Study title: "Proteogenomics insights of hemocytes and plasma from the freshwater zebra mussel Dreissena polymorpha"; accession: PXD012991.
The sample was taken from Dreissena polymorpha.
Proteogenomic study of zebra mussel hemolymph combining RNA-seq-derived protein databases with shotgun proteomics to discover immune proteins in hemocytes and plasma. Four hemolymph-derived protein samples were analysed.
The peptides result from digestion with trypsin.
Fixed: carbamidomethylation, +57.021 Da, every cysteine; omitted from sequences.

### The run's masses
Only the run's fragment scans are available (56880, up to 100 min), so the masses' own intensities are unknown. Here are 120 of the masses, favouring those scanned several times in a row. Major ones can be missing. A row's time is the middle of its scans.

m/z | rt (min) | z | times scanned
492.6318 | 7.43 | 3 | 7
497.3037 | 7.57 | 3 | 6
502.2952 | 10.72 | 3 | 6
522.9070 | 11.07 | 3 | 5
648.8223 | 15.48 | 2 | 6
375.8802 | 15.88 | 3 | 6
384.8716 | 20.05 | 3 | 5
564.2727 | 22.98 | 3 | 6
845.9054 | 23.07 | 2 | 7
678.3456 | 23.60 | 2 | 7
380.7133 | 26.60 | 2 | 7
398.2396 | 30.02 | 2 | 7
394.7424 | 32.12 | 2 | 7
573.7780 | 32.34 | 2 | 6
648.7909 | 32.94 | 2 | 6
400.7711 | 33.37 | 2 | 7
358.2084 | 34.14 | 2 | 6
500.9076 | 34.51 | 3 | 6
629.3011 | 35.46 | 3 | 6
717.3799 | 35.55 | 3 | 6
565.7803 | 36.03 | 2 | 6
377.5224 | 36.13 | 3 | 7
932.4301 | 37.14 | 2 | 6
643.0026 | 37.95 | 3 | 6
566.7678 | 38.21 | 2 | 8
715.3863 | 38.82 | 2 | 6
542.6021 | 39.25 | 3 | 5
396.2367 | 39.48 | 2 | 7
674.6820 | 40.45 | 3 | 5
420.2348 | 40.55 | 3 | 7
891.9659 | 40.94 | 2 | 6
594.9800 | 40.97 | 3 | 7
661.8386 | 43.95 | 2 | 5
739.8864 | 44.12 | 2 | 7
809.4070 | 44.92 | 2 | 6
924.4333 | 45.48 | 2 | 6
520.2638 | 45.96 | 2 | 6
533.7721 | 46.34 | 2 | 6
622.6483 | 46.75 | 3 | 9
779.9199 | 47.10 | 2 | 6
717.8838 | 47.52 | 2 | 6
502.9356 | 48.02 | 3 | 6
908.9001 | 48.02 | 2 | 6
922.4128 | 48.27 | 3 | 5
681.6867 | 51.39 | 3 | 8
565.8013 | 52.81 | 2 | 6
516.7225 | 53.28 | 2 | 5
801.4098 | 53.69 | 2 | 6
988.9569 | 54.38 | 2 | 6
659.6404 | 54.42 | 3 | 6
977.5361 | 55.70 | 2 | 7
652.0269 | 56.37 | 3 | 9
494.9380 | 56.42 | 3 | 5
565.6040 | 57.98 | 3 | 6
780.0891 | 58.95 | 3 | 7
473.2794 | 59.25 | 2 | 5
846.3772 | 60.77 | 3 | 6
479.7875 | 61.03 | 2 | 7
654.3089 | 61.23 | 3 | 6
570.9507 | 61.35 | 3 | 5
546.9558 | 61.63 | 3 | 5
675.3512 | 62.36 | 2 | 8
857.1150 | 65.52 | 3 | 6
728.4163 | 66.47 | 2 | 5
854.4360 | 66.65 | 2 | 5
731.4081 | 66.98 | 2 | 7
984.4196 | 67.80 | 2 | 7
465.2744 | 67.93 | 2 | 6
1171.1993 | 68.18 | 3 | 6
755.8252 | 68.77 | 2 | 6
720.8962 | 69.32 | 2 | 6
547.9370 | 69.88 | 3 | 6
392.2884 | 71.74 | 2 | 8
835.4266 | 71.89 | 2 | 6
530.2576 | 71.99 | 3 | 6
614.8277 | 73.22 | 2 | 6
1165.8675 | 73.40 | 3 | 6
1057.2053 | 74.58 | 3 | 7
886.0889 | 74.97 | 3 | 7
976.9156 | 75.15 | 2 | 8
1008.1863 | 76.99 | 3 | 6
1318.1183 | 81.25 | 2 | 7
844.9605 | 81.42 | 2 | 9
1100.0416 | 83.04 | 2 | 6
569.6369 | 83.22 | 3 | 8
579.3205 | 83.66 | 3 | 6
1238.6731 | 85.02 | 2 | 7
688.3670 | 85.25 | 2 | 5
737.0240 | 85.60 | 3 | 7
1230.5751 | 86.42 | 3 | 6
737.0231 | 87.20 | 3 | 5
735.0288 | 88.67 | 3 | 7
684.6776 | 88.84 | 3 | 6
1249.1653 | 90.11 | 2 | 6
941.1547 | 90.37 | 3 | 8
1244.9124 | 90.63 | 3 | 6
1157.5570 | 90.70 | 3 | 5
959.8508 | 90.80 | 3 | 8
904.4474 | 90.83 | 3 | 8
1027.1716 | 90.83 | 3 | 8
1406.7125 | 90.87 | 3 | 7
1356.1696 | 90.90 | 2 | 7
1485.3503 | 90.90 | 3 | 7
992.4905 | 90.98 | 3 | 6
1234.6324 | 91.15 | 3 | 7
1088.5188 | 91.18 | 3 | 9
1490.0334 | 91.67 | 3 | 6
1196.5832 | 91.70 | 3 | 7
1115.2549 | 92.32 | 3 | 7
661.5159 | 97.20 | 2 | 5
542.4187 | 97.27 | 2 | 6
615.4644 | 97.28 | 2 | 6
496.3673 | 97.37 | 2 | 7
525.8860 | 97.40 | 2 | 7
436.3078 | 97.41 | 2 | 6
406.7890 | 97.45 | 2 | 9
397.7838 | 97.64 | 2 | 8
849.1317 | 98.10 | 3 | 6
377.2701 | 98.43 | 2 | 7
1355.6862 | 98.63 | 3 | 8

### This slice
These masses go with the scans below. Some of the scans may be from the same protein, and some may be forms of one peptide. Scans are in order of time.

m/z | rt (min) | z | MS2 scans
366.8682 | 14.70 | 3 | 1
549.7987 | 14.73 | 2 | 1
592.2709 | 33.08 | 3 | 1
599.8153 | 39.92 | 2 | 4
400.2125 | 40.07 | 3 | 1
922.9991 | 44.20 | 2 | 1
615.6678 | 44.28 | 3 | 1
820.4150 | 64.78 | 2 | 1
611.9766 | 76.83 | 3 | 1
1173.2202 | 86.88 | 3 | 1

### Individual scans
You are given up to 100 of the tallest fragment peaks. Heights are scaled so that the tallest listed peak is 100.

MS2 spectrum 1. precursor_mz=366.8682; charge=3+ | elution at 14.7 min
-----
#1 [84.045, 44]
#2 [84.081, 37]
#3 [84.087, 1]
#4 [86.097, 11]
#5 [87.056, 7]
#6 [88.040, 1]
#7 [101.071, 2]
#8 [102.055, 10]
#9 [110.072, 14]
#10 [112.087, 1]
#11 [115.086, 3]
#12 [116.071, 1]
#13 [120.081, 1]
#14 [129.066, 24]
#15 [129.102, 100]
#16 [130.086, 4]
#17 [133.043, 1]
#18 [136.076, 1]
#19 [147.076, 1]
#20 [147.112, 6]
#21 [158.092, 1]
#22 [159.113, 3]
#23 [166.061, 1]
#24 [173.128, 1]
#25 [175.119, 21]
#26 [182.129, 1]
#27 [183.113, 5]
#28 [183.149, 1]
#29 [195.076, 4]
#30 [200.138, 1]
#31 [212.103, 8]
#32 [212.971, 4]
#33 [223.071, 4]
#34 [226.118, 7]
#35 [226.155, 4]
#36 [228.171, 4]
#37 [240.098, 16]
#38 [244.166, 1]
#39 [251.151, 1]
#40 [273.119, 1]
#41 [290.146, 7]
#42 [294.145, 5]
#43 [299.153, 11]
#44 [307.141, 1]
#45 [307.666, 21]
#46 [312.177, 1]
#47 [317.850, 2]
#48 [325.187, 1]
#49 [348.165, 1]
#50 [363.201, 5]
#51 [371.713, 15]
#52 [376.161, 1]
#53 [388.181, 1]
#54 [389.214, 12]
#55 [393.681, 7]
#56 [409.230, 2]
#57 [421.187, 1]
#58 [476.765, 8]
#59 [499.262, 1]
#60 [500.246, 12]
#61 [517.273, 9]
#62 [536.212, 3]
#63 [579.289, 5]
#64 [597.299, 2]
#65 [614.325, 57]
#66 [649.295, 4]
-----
Top hit: EQVKPQVDR
Conf.: confident
Could also be: nothing close
Assigned peaks: 614.325 y5, 84.045 immonium E-H2O, 84.081 immonium K-NH3, 307.666 y5++, 175.119 y1, 240.098 b2-H2O, 371.713 y6++, 500.246 y4-NH3, 389.214 y3, 299.153 y5-NH3++, 102.055 a1, 517.273 y4, 476.765 y8-NH3++, 290.146 y2, 363.201 y6-NH3++, 101.071 immonium Q, 597.299 y5-NH3, 88.040 immonium D, 273.119 y2-NH3, 325.187 internal PQV, 158.092 y1-NH3, 499.262 y4-H2O, 112.087 immonium R-NH3

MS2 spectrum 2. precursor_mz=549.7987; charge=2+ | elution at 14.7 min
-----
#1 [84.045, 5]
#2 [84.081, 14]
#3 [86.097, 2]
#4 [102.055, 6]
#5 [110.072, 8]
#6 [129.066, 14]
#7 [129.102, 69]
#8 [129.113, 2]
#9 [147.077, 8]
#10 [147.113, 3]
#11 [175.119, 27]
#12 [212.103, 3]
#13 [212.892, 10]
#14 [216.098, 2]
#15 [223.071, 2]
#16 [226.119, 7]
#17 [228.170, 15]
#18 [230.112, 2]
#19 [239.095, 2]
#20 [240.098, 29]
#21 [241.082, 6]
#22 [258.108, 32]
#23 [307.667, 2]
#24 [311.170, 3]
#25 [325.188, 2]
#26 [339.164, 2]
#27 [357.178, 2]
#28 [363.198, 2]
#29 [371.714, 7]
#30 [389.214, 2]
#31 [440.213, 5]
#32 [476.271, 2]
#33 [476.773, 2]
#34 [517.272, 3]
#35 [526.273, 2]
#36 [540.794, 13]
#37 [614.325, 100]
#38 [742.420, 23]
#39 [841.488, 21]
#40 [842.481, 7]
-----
Same neutral mass as scan 1, at another charge and at about the same time. Recurring here: that scan's y1, y3, y4, y5, y5++ and y6++.
Top hit: EQVKPQVDR
Conf.: confident
Could also be: nothing close
Assigned peaks: 614.325 y5, 258.108 b2, 240.098 b2-H2O, 175.119 y1, 742.420 y6, 841.488 y7, 228.170 internal VK, 84.081 immonium K-NH3, 540.794 parent-H2O++, 371.714 y6++, 226.119 internal PQ, 241.082 b2-NH3, 102.055 a1, 440.213 internal PQVD, 84.045 immonium E-H2O, 517.272 y4, 129.113 immonium R, 339.164 b3-H2O, 357.178 b3, 389.214 y3, 307.667 y5++, 325.188 internal PQV, 476.271 y8-H2O++, 363.198 y6-NH3++, 230.112 a2

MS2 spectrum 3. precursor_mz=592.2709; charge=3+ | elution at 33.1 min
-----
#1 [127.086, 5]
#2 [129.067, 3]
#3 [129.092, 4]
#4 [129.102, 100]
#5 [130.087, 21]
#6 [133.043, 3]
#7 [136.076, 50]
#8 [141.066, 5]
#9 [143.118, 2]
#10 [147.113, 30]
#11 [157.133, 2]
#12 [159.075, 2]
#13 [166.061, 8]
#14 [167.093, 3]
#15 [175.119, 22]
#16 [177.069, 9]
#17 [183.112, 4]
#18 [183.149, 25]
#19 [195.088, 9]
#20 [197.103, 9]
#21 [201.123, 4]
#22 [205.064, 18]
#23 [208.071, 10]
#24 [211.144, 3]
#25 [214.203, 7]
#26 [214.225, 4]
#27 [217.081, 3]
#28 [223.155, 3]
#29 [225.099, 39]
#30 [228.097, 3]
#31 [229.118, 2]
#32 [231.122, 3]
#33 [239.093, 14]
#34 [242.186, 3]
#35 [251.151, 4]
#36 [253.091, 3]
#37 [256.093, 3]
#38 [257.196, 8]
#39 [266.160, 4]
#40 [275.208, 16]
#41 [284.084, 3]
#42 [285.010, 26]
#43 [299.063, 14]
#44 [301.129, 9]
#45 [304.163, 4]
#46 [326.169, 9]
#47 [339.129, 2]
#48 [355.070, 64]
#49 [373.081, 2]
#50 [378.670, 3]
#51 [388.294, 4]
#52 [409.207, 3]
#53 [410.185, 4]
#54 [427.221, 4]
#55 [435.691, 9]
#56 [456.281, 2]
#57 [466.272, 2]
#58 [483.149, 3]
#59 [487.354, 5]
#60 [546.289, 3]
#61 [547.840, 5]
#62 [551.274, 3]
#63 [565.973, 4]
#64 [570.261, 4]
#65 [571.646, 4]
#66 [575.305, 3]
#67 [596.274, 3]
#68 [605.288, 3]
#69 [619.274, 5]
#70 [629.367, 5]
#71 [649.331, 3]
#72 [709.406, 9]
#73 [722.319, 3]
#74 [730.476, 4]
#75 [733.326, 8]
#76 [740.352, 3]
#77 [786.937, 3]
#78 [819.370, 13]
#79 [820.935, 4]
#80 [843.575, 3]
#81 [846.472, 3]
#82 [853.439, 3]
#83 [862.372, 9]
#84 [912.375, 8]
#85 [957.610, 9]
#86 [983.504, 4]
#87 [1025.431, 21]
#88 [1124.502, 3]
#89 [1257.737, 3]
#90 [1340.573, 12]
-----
Top hit: SHPIDTVYEYHEER
Conf.: confident
Could also be: nothing close
Assigned peaks: 136.076 immonium Y, 225.099 b2, 175.119 y1, 1025.431 y7, 1340.573 y10, 326.169 internal PID, 197.103 a2, 862.372 y6, 733.326 y5, 570.261 y4, 427.221 internal PIDT, 304.163 y2, 1124.502 y8

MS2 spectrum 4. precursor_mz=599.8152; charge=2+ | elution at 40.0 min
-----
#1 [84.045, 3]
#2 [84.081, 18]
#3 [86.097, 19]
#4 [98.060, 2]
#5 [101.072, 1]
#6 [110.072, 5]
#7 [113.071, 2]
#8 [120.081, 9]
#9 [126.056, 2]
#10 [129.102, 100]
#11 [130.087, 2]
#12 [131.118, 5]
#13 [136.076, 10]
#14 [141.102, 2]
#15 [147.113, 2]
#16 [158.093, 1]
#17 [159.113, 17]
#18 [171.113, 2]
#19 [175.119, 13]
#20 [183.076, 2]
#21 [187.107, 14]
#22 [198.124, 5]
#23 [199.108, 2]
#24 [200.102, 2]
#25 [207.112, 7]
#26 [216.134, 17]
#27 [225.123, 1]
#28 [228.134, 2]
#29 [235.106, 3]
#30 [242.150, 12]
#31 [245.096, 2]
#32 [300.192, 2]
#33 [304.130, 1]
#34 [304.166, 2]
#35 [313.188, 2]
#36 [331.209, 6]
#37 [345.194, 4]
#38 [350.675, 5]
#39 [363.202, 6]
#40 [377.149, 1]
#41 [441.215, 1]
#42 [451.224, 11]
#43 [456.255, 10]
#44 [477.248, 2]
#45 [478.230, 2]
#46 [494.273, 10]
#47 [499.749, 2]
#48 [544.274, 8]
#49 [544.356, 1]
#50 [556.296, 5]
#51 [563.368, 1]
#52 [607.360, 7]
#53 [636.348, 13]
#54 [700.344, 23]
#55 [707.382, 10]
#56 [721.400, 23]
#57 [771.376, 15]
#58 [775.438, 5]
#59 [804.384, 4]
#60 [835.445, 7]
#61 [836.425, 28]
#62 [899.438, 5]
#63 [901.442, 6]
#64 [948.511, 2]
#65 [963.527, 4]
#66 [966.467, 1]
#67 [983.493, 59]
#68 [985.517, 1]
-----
Top hit: SKFDNLYGVR
Conf.: confident
Could also be: nothing close
Assigned peaks: 983.493 y8, 836.425 y7, 721.400 y6, 86.097 immonium L/I, 84.081 immonium K-NH3, 216.134 b2, 175.119 y1, 494.273 y4, 136.076 immonium Y, 120.081 immonium F, 607.360 y5, 363.202 b3, 331.209 y3, 198.124 b2-H2O, 556.296 y9++, 345.194 b3-H2O, 477.248 y4-NH3, 478.230 b4, 199.108 b2-NH3, 158.093 y1-NH3, 966.467 y8-NH3
Likely co-fragmented peptide: SVLQAPM[Oxidation]PPSR, charge 2, m/z 599.82; its peaks: 187.107 b2, 300.192 b3, 456.255 y4, 700.344 y6, 771.376 y7, 899.438 y8

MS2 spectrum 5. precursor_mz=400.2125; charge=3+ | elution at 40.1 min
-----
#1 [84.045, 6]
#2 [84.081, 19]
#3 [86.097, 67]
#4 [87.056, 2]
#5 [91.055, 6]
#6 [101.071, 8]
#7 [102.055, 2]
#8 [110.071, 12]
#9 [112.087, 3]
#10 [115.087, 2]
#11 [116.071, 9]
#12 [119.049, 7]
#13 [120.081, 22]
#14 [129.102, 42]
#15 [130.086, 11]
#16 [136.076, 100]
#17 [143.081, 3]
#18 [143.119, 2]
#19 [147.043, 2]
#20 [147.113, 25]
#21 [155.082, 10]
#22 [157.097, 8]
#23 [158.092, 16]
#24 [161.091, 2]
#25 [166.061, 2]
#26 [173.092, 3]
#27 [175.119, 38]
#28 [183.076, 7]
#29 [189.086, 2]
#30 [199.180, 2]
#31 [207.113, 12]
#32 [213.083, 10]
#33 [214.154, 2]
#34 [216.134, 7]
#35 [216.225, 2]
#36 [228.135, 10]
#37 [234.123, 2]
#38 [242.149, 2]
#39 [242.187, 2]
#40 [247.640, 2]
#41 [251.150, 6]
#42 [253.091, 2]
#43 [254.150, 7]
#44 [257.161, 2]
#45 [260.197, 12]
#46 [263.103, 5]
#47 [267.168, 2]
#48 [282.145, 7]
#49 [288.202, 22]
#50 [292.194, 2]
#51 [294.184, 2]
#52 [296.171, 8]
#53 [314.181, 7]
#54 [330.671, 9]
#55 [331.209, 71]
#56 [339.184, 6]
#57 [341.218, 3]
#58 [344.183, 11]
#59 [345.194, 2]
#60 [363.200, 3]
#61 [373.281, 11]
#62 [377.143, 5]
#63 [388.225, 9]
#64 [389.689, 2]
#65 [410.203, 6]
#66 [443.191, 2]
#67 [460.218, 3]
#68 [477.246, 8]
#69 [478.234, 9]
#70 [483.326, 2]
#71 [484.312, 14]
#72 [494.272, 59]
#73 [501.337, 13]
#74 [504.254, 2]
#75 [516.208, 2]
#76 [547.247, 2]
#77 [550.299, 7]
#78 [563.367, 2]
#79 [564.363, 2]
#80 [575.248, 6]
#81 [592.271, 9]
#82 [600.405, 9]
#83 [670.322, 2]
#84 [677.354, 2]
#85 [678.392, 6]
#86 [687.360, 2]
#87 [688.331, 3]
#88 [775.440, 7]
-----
Same neutral mass as scan 4, at another charge and at about the same time. Recurring here: scan 4's b2, b3, b4, y1, y3 and y4.
Top hit: SKFDNLYGVR
Conf.: confident
Could also be: nothing close
Assigned peaks: 136.076 immonium Y, 331.209 y3, 86.097 immonium L/I, 494.272 y4, 129.102 internal GV-CO, 175.119 y1, 120.081 immonium F, 84.081 immonium K-NH3, 158.092 y1-NH3, 228.135 internal NL, 478.234 b4, 592.271 b5, 477.246 y4-NH3, 157.097 internal GV, 216.134 b2, 314.181 y3-NH3, 410.203 y7-NH3++, 575.248 b5-NH3, 263.103 internal FD, 377.143 internal FDN, 460.218 b4-H2O, 112.087 immonium R-NH3, 688.331 b6-NH3, 363.200 b3, 257.161 y2-NH3, 345.194 b3-H2O, 247.640 y4++, 87.056 immonium N

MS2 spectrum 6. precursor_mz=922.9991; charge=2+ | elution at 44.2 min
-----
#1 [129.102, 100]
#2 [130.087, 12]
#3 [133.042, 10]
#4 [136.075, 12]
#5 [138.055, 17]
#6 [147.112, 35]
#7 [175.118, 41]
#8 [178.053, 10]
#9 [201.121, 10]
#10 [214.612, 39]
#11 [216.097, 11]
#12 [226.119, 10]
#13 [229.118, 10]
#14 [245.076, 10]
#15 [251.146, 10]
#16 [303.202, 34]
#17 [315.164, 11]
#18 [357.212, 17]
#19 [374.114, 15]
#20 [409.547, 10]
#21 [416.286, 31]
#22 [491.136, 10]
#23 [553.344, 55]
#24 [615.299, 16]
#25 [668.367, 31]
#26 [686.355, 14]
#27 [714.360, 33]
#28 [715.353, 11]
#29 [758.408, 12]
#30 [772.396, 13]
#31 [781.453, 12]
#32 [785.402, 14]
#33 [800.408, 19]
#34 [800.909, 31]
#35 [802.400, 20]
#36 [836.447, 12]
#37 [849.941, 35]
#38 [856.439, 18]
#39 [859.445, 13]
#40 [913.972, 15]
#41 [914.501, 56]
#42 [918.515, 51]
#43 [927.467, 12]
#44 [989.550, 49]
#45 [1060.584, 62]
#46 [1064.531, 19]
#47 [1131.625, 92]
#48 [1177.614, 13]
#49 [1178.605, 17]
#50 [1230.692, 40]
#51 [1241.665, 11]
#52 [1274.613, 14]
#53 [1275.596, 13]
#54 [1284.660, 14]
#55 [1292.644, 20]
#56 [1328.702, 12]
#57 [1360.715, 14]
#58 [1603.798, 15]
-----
Top hit: KLDEEVAAAHLDHLGVK
Conf.: confident
Could also be: nothing close
Assigned peaks: 129.102 y1-H2O, 1131.625 y11, 1060.584 y10, 553.344 y5, 918.515 y8, 989.550 y9, 1230.692 y12, 849.941 b16++, 147.112 y1, 303.202 y3, 714.360 b6, 668.367 y6, 416.286 y4, 800.909 b15++ M+1, 1292.644 b12, 802.400 y15++, 800.408 b15++, 1064.531 b10, 856.439 b8, 357.212 b3, 615.299 b5, 1603.798 y15, 785.402 b7, 1177.614 b11, 781.453 y7, 130.087 y1-NH3, 927.467 b9, 715.353 b13++, 201.121 internal LD-CO, 229.118 internal LD, 245.076 internal DE

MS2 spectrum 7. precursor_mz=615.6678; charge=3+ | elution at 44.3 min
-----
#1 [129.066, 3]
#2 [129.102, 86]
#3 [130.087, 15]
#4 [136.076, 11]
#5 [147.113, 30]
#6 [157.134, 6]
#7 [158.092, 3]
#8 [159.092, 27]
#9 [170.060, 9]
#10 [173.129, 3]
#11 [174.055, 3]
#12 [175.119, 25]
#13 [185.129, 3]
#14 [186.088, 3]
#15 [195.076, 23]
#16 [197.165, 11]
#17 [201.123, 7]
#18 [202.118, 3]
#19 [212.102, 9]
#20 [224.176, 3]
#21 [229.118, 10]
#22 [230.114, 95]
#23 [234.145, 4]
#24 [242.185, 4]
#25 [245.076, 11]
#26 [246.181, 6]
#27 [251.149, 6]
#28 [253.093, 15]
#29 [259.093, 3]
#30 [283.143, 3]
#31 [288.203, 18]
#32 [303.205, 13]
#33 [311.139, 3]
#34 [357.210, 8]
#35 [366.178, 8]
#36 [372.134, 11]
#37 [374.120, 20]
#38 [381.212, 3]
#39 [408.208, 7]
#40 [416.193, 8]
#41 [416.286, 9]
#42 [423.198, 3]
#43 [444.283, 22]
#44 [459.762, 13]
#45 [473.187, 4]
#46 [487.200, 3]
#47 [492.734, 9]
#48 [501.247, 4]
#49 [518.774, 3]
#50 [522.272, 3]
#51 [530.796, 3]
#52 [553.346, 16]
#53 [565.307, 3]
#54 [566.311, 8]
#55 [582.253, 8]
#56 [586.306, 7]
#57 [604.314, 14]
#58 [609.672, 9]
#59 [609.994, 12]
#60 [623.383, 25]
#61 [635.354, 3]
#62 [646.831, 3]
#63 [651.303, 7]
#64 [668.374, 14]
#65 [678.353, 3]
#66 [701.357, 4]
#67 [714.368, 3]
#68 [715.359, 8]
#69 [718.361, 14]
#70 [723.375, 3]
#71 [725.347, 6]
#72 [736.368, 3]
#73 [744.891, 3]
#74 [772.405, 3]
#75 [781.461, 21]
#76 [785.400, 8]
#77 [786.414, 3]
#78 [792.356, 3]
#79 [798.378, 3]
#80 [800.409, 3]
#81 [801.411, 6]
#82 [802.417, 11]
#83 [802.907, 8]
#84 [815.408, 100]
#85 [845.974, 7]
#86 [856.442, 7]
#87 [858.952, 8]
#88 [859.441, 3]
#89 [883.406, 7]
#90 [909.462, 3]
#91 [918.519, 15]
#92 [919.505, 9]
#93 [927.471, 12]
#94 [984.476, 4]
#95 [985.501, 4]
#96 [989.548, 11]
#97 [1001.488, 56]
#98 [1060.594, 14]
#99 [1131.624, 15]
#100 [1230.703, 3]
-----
Same neutral mass as scan 6, in a different charge state and at about the same time. Shared peaks include scan 6's y6, y7, y8, y9, y10, y11, y12 and y15++.
Top hit: KLDEEVAAAHLDHLGVK
Conf.: confident
Could also be: nothing close
Assigned peaks: 129.102 y1-H2O, 147.113 y1, 781.461 y7, 374.120 internal DEE, 553.346 y5, 130.087 y1-NH3, 918.519 y8, 1131.624 y11, 668.374 y6, 1060.594 y10, 459.762 y8++, 303.205 y3, 609.994 parent-NH3+++, 927.471 b9, 802.417 y15++, 989.548 y9, 609.672 parent-H2O+++, 416.286 y4, 858.952 y16++, 366.178 internal HLD, 566.311 y11++, 357.210 b3, 715.359 b13++, 785.400 b7, 856.442 b8, 246.181 y2, 473.187 internal DEEV, 242.185 b2, 1230.703 y12, 487.200 internal LDEE, 714.368 b6, 646.831 b12++, 909.462 b9-H2O, 744.891 y14++, 530.796 y10++, 736.368 y14-NH3++, 800.409 b15++, 423.198 internal DHLG, 224.176 b2-H2O
Likely co-fragmented peptide: TQWPNCPSIK, charge 2, m/z 615.80; its peaks: 230.114 b2, 416.193 b3, 444.283 y4, 604.314 y5, 815.408 y7, 1001.488 y8

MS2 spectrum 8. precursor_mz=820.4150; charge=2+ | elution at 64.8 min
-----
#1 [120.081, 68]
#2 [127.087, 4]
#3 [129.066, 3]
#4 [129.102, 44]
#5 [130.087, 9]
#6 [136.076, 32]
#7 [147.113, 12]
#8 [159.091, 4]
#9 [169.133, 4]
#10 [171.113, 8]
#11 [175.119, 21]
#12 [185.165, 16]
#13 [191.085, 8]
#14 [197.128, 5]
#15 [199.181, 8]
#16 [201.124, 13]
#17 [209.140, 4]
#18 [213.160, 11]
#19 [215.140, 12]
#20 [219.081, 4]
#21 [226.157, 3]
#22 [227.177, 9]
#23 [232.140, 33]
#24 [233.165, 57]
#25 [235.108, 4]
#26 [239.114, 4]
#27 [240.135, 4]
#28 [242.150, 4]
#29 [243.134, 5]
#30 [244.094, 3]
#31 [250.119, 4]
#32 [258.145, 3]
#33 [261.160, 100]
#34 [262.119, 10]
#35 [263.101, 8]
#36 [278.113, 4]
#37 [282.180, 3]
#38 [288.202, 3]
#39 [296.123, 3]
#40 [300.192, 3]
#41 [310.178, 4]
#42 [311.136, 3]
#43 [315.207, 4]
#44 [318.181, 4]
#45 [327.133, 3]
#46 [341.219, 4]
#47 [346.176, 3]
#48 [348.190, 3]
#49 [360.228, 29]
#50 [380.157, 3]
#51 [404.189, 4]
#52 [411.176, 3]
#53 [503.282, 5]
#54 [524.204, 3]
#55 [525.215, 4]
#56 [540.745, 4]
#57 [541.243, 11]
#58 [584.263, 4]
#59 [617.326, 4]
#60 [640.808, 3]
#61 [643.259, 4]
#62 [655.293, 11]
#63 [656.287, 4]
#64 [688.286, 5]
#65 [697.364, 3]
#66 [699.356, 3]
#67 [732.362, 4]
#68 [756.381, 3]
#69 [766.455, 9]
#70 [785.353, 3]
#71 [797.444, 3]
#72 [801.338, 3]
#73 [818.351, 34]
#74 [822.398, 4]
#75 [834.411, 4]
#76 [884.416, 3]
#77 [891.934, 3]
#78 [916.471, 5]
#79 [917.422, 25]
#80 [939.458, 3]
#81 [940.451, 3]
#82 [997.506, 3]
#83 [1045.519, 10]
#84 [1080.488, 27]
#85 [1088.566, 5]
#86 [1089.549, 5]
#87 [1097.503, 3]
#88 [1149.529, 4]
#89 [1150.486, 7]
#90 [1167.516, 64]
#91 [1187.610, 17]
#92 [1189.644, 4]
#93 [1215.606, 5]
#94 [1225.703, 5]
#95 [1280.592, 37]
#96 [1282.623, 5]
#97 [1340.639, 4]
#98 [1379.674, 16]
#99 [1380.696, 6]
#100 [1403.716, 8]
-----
Top hit: FLVISYVYNHGDGR
Conf.: confident
Could also be: nothing close
Assigned peaks: 261.160 b2, 120.081 immonium F, 1167.516 y10, 233.165 a2, 1280.592 y11, 818.351 y7, 232.140 y2, 136.076 immonium Y, 360.228 b3, 1080.488 y9, 917.422 y8, 175.119 y1, 1379.674 y12, 185.165 internal LV-CO, 201.124 internal IS, 541.243 y5, 655.293 y6, 213.160 internal LV, 1150.486 y10-NH3, 540.745 y9++, 584.263 y10++, 404.189 y4, 278.113 internal YN, 250.119 internal YN-CO, 282.180 internal VIS-H2O, 640.808 y11++, 300.192 internal VIS, 801.338 y7-NH3

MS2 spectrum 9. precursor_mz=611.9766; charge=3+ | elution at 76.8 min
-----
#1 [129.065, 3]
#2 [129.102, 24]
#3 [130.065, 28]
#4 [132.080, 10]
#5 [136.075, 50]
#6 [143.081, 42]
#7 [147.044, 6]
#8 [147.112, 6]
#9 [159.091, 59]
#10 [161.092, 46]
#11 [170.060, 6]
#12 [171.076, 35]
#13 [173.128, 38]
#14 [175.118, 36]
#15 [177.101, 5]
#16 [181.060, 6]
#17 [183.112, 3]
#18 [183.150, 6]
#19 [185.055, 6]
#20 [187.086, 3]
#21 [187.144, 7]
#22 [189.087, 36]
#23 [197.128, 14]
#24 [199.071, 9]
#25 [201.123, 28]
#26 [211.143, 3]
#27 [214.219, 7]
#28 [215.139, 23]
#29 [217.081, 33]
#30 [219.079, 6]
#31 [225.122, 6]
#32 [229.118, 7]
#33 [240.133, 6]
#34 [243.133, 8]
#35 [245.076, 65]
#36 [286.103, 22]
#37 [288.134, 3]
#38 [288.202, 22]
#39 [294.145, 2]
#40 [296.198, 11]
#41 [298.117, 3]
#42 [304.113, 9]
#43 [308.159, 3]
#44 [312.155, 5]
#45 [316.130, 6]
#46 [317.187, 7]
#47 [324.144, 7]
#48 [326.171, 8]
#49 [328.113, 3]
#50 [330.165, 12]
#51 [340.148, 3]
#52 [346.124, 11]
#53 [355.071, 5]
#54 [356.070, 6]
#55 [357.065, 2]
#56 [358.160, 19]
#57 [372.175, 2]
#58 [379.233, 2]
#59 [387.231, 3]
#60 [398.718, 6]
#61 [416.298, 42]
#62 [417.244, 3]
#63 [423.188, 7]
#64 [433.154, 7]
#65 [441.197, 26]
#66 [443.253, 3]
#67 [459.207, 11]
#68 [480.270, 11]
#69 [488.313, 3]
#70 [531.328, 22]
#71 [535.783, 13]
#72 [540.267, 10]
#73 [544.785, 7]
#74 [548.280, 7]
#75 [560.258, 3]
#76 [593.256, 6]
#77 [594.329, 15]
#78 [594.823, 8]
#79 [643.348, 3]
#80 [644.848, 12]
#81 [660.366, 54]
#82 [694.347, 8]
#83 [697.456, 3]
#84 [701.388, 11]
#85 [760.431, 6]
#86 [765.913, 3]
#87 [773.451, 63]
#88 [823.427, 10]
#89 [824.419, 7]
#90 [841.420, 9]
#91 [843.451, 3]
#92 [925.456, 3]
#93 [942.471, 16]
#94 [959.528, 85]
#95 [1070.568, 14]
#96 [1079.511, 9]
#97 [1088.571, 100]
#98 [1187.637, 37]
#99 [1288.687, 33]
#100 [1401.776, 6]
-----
Top hit: STDELTVEWLEDKLR
Conf.: confident
Could also be: nothing close
Assigned peaks: 1088.571 y8, 959.528 y7, 245.076 internal DE, 773.451 y6, 159.091 immonium W, 660.366 y5, 161.092 a2, 416.298 y3, 173.128 internal TV-CO, 1187.637 y9, 175.118 y1, 189.087 b2, 171.076 b2-H2O, 1288.687 y10, 217.081 internal TD, 201.123 internal TV, 215.139 internal LT, 531.328 y4, 286.103 b3-H2O, 288.202 y2, 358.160 internal DEL, 594.329 y9++, 1070.568 y8-H2O, 197.128 internal LT-H2O, 535.783 y8-H2O++, 330.165 internal TVE, 644.848 y10++, 459.207 internal TDEL, 480.270 y7++, 701.388 y11++, 346.124 internal TDE, 823.427 y13++, 304.113 b3, 199.071 internal TD-H2O, 243.133 internal EL, 187.144 internal LT-CO, 544.785 y8++, 433.154 b4, 229.118 internal VE, 225.122 internal EL-H2O, 1401.776 y11, 316.130 internal EW, 312.155 internal TVE-H2O, 328.113 internal TDE-H2O, 340.148 internal DEL-H2O, 288.134 internal EW-CO, 387.231 y6++, 765.913 y12++, 183.112 internal TV-H2O, 298.117 internal EW-H2O, 443.253 internal ELTV

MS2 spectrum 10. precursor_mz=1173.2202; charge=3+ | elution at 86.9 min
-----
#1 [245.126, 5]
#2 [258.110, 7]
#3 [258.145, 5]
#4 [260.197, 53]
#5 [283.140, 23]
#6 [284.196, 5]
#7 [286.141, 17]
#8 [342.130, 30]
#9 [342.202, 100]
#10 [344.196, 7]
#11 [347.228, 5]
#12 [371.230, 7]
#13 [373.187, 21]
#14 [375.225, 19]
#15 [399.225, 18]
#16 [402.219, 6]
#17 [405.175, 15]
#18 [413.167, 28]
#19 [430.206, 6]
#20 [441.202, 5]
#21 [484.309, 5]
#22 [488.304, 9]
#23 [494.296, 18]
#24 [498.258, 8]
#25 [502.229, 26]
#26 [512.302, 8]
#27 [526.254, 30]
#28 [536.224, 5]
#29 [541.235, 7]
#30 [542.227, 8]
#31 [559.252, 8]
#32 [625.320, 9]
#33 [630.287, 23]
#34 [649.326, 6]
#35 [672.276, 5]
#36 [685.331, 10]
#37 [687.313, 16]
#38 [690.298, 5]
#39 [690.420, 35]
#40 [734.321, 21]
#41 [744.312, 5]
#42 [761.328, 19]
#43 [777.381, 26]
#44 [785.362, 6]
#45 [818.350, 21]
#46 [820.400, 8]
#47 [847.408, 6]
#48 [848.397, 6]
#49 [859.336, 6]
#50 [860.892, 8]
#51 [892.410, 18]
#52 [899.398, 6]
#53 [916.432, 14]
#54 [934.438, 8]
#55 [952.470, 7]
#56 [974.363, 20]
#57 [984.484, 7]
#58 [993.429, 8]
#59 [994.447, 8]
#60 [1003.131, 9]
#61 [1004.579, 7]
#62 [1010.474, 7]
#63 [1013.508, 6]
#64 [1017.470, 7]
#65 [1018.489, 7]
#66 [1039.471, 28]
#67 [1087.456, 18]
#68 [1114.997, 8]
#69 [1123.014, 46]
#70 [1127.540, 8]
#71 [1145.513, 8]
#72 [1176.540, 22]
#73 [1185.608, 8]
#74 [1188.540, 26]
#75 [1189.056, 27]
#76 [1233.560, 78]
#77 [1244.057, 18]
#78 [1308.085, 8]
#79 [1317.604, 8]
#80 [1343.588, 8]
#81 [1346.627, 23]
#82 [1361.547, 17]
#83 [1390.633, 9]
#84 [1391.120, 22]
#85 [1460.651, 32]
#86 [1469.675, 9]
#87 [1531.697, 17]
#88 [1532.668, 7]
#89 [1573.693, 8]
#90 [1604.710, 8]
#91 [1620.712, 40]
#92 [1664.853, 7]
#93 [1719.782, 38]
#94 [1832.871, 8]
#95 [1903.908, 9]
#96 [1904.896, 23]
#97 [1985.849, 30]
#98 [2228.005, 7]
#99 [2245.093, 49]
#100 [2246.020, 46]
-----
Top hit: DIILGPQFEQMPEDAIVCNIGHFDCELDIK as its M+1 isotope
Conf.: fairly confident
Could also be: nothing close
Assigned peaks: 342.202 b3, 1233.560 y10, 260.197 y2, 1123.014 y19++, 1620.712 y13, 1719.782 y14, 342.130 internal PED, 526.254 internal PEDAI, 413.167 internal PEDA, 1039.471 y8, 777.381 y6, 1188.540 y20++, 502.229 internal PQFE, 283.140 internal GPQ, 1904.896 y16 M+1, 1346.627 y11, 630.287 internal PQFEQ, 1176.540 y9, 373.187 internal PQF, 761.328 internal PQFEQM, 375.225 y3, 494.296 b5-H2O, 399.225 internal DAIV, 1244.057 y21-NH3++, 892.410 y7, 1531.697 y26++, 405.175 internal QFE, 1390.633 y23++, 625.320 internal PEDAIV, 488.304 y4, 1903.908 y16, 1832.871 y15, 512.302 b5, 1308.085 y22-H2O++, 952.470 y16++, 2228.005 y19-NH3, 430.206 internal GPQF, 284.196 internal ILG

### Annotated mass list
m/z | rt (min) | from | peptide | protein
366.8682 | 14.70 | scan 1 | EQVKPQVDR | Adenosylhomocysteinase (A0A9D3Y3L3)
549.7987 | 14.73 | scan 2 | EQVKPQVDR | Adenosylhomocysteinase (A0A9D3Y3L3)
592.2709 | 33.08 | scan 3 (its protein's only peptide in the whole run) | SHPIDTVYEYHEER | CUB domain-containing protein (A0A9D3YP50) (rests on one peptide)
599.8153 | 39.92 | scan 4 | SKFDNLYGVR | Adenosylhomocysteinase (A0A9D3Y3L3)
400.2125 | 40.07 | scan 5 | SKFDNLYGVR | Adenosylhomocysteinase (A0A9D3Y3L3)
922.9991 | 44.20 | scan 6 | KLDEEVAAAHLDHLGVK | Adenosylhomocysteinase (A0A9D3Y3L3)
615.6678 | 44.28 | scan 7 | KLDEEVAAAHLDHLGVK | Adenosylhomocysteinase (A0A9D3Y3L3)
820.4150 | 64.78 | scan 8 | FLVISYVYNHGDGR | ADF-H domain-containing protein (A0A9D4L6Z7)
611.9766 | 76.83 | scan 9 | STDELTVEWLEDKLR | ADF-H domain-containing protein (A0A9D4L6Z7)
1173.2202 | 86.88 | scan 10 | DIILGPQFEQMPEDAIVCNIGHFDCELDIK as its M+1 isotope | Adenosylhomocysteinase (A0A9D3Y3L3)

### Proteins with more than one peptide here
- Scans 1, 2, 4, 5, 6, 7 and 10: 4 peptides of Adenosylhomocysteinase (DPMN_193102, A0A9D3Y3L3). These scans cover residues 188-197, 281-310, 320-328 and 390-406 of its 433 residues.
- Scans 8 and 9: 2 peptides of ADF-H domain-containing protein (DPMN_095697, A0A9D4L6Z7). These scans cover residues 68-81 and 125-139 of its 142 residues.